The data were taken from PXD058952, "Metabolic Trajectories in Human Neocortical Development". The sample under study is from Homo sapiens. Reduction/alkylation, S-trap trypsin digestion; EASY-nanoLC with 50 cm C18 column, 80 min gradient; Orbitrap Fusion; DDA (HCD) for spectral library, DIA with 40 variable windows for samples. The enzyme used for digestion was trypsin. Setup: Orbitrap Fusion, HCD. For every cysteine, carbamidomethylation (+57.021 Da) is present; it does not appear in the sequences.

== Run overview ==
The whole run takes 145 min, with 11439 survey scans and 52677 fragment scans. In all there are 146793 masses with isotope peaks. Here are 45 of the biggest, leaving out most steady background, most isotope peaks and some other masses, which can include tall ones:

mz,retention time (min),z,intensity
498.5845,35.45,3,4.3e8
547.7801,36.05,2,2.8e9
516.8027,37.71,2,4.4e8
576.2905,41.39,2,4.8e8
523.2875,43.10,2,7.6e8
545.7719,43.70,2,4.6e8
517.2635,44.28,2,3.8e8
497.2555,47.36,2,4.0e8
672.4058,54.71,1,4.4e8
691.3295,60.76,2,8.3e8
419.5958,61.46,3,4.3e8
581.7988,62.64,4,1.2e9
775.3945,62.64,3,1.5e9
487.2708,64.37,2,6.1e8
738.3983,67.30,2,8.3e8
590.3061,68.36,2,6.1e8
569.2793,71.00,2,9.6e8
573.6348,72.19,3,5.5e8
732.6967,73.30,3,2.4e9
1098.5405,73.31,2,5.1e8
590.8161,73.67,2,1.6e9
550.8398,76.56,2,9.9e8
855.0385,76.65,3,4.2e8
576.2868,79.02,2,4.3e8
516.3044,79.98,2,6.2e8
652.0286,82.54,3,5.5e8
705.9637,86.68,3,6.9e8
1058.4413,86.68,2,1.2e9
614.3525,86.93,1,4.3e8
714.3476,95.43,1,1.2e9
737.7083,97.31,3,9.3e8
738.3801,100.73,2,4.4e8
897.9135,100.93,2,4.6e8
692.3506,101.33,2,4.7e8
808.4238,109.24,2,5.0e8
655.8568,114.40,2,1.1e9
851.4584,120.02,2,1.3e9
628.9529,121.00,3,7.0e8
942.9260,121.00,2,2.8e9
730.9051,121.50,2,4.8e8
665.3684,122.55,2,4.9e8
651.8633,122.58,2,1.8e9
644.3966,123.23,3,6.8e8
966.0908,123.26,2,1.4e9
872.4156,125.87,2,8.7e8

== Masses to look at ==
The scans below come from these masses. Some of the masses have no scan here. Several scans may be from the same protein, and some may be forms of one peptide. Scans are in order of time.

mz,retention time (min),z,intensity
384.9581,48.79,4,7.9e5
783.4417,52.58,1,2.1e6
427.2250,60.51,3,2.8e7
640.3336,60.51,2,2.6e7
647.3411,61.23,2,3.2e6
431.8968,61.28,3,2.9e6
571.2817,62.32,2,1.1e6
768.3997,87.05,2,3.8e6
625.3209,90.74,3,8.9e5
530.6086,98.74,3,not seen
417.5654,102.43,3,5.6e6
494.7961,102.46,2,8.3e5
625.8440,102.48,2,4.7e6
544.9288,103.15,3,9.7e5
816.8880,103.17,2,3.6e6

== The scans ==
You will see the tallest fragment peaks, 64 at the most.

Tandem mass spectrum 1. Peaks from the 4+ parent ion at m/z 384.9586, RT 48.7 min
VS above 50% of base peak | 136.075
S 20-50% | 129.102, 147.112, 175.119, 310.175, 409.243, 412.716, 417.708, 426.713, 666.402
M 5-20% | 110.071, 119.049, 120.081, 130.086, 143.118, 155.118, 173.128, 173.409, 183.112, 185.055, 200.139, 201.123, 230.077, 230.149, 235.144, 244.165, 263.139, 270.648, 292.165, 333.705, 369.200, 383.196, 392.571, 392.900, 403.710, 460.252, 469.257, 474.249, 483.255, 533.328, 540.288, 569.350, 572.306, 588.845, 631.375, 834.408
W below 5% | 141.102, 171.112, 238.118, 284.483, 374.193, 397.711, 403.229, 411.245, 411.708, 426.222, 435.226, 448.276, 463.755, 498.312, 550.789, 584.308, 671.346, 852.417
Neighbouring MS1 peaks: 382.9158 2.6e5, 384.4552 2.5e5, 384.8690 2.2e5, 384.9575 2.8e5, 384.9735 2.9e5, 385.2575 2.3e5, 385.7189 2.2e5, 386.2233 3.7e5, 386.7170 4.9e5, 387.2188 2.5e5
Best match: SRK[Methyl]ESYSIYVYK
Probability: 60%
Other candidates: SR[Methyl]KESYSIYVYK (20%); SRKE[Methyl]SYSIYVYK (10%)
Too few site-determining ions to place the modification firmly.
Identified fragments for the leading candidate: immonium Y = 136.075, y1-H2O = 129.102, y2 = 310.175, b7²⁺ = 426.713, b7-H2O²⁺ = 417.708, y1 = 147.112, y3 = 409.243, int. YV-CO = 235.144, b7-H2O = 834.408, y4 = 572.306, y1-NH3 = 130.086, b8²⁺ = 483.255, b6²⁺ = 383.196, b8-H2O²⁺ = 474.249, int. YV = 263.139, int. SI = 201.123, y2-H2O = 292.165, int. SI-CO = 173.128, int. SI-H2O = 183.112, b7 = 852.417, b6-H2O²⁺ = 374.193, b5-H2O = 584.308

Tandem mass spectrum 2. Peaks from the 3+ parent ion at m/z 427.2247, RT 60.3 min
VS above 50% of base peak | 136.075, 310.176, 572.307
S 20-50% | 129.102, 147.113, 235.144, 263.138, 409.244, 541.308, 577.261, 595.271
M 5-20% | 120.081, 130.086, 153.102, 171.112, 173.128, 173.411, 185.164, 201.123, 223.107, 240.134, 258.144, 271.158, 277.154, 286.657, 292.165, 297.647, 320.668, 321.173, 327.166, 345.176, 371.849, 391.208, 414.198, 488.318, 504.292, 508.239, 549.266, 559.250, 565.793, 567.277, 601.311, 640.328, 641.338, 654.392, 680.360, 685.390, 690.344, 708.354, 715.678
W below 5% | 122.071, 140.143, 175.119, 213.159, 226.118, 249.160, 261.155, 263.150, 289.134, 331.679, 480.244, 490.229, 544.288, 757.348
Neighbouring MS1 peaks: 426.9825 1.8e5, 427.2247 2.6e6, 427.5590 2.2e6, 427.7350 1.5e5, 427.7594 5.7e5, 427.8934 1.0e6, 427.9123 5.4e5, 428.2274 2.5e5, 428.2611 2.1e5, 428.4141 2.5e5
Best match: KESYSIYVYK
Probability: 99%
Identified fragments: immonium Y = 136.075, y2 = 310.176, y4 = 572.307, b5 = 595.271, y3 = 409.244, int. YV-CO = 235.144, y1 = 147.113, y1-H2O = 129.102, b5-H2O = 577.261, int. YV = 263.138, int. SI-CO = 173.128, b6 = 708.354, b4 = 508.239, b3 = 345.176, y1-NH3 = 130.086, int. SI = 201.123, p²⁺ = 640.328, y5 = 685.390, y2-H2O = 292.165, b9²⁺ = 567.277, b2 = 258.144, y4²⁺ = 286.657, b3-H2O = 327.166, b6-H2O = 690.344, b2-H2O = 240.134, a6 = 680.360, int. IY = 277.154, b4-H2O = 490.229, b5-H2O²⁺ = 289.134, int. IY-CO = 249.160, a4 = 480.244

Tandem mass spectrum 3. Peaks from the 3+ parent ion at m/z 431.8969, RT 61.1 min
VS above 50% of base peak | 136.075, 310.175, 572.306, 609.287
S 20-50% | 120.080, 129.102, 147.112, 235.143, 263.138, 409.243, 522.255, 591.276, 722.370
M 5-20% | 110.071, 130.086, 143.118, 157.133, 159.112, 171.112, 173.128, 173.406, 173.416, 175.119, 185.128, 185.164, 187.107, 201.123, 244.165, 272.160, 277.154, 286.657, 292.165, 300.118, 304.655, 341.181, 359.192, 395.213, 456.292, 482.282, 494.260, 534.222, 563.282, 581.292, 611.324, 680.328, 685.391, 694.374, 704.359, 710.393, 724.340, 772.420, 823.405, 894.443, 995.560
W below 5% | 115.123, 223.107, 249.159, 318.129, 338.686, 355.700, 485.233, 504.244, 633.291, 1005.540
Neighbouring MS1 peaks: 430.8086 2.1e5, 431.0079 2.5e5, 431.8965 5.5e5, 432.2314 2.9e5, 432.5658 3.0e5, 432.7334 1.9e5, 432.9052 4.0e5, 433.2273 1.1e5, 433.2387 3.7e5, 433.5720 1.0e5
Relative to scan 2, the neutral mass is about 14.02 Da heavier. Shared peaks include scan 2's y1, y2, y3, y4, y4²⁺ and y5. Shifted by that mass: that scan's b2 to 272.160, b3 to 359.192, b4 to 522.255, b5 to 609.287, b6 to 722.370.
Best match: K[Methyl]ESYSIYVYK
Probability: 85%
Other candidates: KE[Methyl]SYSIYVYK (5%)
Too few site-determining ions to place the modification firmly.
Identified fragments for the leading candidate: immonium Y = 136.075, y4 = 572.306, b5 = 609.287, y2 = 310.175, b5-H2O = 591.276, y3 = 409.243, y1-H2O = 129.102, y1 = 147.112, int. YV-CO = 235.143, int. YV = 263.138, b6 = 722.370, b4 = 522.255, b2 = 272.160, b3 = 359.192, int. SI-CO = 173.128, y1-NH3 = 130.086, a4 = 494.260, b6-H2O = 704.359, a5 = 581.292, int. SI = 201.123, y2-H2O = 292.165, a2 = 244.165, a6 = 694.374, y5 = 685.391, y4²⁺ = 286.657, int. IY = 277.154, y6 = 772.420, b3-H2O = 341.181, int. IY-CO = 249.159, b4-H2O = 504.244, a1 = 115.123

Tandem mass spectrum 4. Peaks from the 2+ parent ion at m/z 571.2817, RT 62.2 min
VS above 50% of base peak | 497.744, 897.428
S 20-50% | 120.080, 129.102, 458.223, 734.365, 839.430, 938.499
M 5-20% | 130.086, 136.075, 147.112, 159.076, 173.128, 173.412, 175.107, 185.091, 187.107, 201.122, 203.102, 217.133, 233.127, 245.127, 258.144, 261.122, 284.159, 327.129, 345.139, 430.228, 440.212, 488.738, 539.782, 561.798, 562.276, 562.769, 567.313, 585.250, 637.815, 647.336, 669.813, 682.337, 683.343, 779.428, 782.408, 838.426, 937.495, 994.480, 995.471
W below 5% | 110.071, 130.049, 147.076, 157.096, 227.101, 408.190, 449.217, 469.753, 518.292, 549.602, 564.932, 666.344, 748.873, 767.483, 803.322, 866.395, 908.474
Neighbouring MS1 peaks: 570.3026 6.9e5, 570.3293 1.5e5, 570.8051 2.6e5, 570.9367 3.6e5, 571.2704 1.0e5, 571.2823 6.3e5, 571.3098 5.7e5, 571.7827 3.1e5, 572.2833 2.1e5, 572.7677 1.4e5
Best match: FPYSENKEK
Probability: 99%
Identified fragments: y8²⁺ = 497.744, y7 = 897.428, y6 = 734.365, y1-H2O = 129.102, immonium F = 120.080, y8 = 994.480, b2 = 245.127, a2 = 217.133, y1 = 147.112, y1-NH3 = 130.086, immonium Y = 136.075, y7-H2O²⁺ = 440.212, int. PY-CO = 233.127, y8-H2O²⁺ = 488.738, p-NH3²⁺ = 562.769, p-H2O²⁺ = 562.276, y5 = 647.336, int. PY = 261.122, y2-H2O = 258.144, y4 = 518.292, y7²⁺ = 449.217, b7 = 866.395, b3 = 408.190

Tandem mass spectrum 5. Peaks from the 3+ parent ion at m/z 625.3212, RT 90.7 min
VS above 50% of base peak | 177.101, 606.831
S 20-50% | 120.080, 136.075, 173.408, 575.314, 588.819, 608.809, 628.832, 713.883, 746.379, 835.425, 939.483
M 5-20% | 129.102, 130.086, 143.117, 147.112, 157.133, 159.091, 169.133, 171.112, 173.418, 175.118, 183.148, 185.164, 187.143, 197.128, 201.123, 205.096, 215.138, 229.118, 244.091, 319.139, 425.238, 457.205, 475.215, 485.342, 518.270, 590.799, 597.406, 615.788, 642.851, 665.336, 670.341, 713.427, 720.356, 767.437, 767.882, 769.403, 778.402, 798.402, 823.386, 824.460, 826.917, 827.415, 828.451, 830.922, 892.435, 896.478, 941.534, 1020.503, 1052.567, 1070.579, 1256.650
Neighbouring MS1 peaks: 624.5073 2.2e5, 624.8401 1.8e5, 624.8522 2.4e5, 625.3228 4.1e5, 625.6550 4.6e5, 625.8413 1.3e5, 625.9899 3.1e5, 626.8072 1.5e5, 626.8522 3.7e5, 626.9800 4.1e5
Best match: GFNEGLWEIDNNPK[Methyl]VK
Probability: 85%
Identified fragments: a2 = 177.101, immonium F = 120.080, y14²⁺ = 835.425, y12²⁺ = 713.883, y10²⁺ = 628.832, y7 = 828.451, y9 = 1070.579, y14-NH3²⁺+i = 827.415, y9-H2O = 1052.567, y1-H2O = 129.102, y14-NH3²⁺ = 826.917, y13²⁺ = 778.402, immonium W = 159.091, b2 = 205.096, y8 = 941.534, y10 = 1256.650, y1 = 147.112, y4 = 485.342, y6 = 713.427, y1-NH3 = 130.086, int. IDNN = 457.205, y13-H2O²⁺ = 769.403, b3 = 319.139

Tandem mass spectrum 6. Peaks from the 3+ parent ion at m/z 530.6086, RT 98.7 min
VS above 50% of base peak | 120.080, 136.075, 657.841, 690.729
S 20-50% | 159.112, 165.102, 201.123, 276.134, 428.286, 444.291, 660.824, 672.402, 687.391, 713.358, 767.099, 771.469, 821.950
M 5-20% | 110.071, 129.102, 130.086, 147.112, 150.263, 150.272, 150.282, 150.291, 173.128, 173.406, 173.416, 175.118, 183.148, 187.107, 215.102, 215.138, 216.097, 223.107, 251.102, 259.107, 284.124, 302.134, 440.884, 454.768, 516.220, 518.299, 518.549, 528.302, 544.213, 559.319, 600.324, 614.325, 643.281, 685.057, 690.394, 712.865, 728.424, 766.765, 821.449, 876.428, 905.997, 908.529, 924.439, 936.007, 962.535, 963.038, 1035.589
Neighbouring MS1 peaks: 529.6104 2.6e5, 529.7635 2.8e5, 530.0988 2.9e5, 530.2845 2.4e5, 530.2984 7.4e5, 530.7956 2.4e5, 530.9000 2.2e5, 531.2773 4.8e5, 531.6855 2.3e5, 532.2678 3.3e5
Best match: unassigned

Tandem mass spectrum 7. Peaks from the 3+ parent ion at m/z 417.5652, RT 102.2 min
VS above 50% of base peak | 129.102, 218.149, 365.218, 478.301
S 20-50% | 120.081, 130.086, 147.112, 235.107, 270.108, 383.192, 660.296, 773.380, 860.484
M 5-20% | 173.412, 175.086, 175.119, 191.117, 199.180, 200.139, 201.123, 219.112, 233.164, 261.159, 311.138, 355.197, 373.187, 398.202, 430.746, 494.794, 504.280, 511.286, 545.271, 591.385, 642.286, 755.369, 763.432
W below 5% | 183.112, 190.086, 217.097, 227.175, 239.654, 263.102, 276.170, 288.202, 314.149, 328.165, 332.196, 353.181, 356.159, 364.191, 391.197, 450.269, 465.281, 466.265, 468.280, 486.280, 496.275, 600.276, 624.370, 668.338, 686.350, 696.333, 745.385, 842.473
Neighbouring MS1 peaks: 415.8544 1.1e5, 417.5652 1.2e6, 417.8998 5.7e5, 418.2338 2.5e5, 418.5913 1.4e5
Best match: DFKPGDLIFAK
Probability: 99%
Identified fragments: y3 = 365.218, y1-H2O = 129.102, y2 = 218.149, y4 = 478.301, a2 = 235.107, y1 = 147.112, b6 = 660.296, immonium F = 120.081, b7 = 773.380, y8 = 860.484, int. PGD = 270.108, int. PGDL = 383.192, y1-NH3 = 130.086, int. KPGD = 398.202, y9²⁺ = 494.794, y8²⁺ = 430.746, int. FA-CO = 191.117, int. IF = 261.159, y5 = 591.385, int. IF-CO = 233.164, int. FA = 219.112, b7-H2O = 755.369, y7 = 763.432, y2-H2O = 200.139, b5 = 545.271, y2-NH3 = 201.123, b6-H2O = 642.286, int. LI-CO = 199.180, b3-H2O = 373.187, int. FK = 276.170, int. PGDLI = 496.275, b3 = 391.197, b2 = 263.102, y4²⁺ = 239.654, y9-NH3²⁺ = 486.280, y3²⁺ = 183.112, int. IFA = 332.196, a7 = 745.385, int. LI = 227.175, y8-H2O = 842.473

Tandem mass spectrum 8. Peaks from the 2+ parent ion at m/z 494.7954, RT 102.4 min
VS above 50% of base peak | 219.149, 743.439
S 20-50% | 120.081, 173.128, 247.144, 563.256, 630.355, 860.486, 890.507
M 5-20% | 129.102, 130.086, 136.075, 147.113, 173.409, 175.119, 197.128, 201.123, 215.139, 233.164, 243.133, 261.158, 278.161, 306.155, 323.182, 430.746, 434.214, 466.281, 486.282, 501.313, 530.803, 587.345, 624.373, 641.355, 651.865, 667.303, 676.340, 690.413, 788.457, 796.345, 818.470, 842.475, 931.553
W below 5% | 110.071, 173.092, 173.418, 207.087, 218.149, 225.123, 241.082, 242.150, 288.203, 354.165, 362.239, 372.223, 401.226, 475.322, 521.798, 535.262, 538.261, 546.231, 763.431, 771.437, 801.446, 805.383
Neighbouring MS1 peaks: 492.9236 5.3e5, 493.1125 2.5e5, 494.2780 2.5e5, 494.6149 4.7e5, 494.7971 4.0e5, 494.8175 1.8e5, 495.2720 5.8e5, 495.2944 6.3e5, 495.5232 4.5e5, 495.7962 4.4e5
Compared with scan 7, this peptide measures about 262.10 Da lighter. The two peak together, so the shorter may have broken off the longer in the ion source. Recurring here: that scan's y1, y2, y7, y8 and y8²⁺.
Best match: KPGDLIFAK
Probability: 98%
Identified fragments: a7 = 743.439, immonium F = 120.081, y8 = 860.486, b5-H2O²⁺ = 247.144, y1-H2O = 129.102, y1 = 147.113, y2-NH3 = 201.123, y8²⁺ = 430.746, p-NH3²⁺ = 486.282, b8 = 842.475, b6 = 624.373, y1-NH3 = 130.086, y7 = 763.431, b7 = 771.437, y2 = 218.149

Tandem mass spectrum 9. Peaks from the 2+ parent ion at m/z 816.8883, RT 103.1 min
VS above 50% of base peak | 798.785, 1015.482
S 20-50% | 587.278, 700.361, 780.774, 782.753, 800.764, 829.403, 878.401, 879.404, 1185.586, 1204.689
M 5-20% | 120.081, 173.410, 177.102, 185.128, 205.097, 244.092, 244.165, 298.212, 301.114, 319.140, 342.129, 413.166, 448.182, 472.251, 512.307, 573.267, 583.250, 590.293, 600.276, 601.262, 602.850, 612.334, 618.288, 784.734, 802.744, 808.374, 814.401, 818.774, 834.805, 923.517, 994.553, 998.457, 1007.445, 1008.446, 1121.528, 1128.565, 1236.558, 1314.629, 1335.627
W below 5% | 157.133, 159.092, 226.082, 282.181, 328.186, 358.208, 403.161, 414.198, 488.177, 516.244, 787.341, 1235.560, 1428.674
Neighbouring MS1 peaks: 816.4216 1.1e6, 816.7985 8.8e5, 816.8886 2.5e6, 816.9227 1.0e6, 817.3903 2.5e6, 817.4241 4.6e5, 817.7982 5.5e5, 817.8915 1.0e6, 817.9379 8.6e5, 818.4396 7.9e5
Relative to scan 5, the neutral mass is about 241.18 Da lighter. Shared peaks include scan 5's b2 and b3. Moved by the same mass: scan 5's y4 to 244.165 (y2 here), y6 to 472.251 (y4 here), y7 to 587.278 (y5 here), y8 to 700.361 (y6 here), y9 to 829.403 (y7 here).
Best match: GFNEGLWEIDNNPK
Probability: 99%
Identified fragments: y8 = 1015.482, y7 = 829.403, y10 = 1185.586, y6 = 700.361, y5 = 587.278, y9 = 1128.565, int. NE = 244.092, y2 = 244.165, a2 = 177.102, y4 = 472.251, b3 = 319.140, y11 = 1314.629, int. NEG = 301.114, b6-NH3 = 601.262, immonium F = 120.081, b2 = 205.097, b6 = 618.288, b4 = 448.182, a6 = 590.293, y8-NH3 = 998.457, p-NH3²⁺ = 808.374, b6-H2O = 600.276, y3 = 358.208, y12 = 1428.674, b7-NH3 = 787.341, int. NEGL = 414.198, int. NE-H2O = 226.082, b5-NH3 = 488.177, immonium W = 159.092
Probable co-eluting peptide: AILVDLEPGTM[Oxidation]DSVR, charge 2, m/z 816.42; its peaks: b2 = 185.128, b3 = 298.212, b5 = 512.307, y8 = 878.401, y9 = 1007.445, y11 = 1235.560

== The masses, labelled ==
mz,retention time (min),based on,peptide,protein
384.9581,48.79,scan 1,SRK[Methyl]ESYSIYVYK (site uncertain),H2BC17 (or a close relative)
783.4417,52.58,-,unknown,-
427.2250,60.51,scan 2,KESYSIYVYK,H2BC17 (or a close relative)
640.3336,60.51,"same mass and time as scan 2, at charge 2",KESYSIYVYK,H2BC17 (or a close relative)
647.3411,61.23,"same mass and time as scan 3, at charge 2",K[Methyl]ESYSIYVYK (site uncertain),H2BC17 (or a close relative)
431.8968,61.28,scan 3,K[Methyl]ESYSIYVYK (site uncertain),H2BC17 (or a close relative)
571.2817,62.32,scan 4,FPYSENKEK,PSIP1
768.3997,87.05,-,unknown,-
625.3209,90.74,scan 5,GFNEGLWEIDNNPK[Methyl]VK,PSIP1
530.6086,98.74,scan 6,unknown,-
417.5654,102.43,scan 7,DFKPGDLIFAK,PSIP1
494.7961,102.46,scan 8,KPGDLIFAK,PSIP1
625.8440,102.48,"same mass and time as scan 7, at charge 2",DFKPGDLIFAK,PSIP1
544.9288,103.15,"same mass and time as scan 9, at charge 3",GFNEGLWEIDNNPK,PSIP1
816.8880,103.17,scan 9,GFNEGLWEIDNNPK,PSIP1

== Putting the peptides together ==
- Scans 1, 2 and 3: 2 peptides of Histone H2B type 1-O (H2BC17, P23527). These scans cover residues 33-44 of its 126 residues. Each could also come from a close relative.
- Scans 4, 5, 7, 8 and 9: 5 peptides of PC4 and SFRS1-interacting protein (PSIP1, O75475). These scans cover residues 4-14, 59-67 and 76-91 of its 530 residues.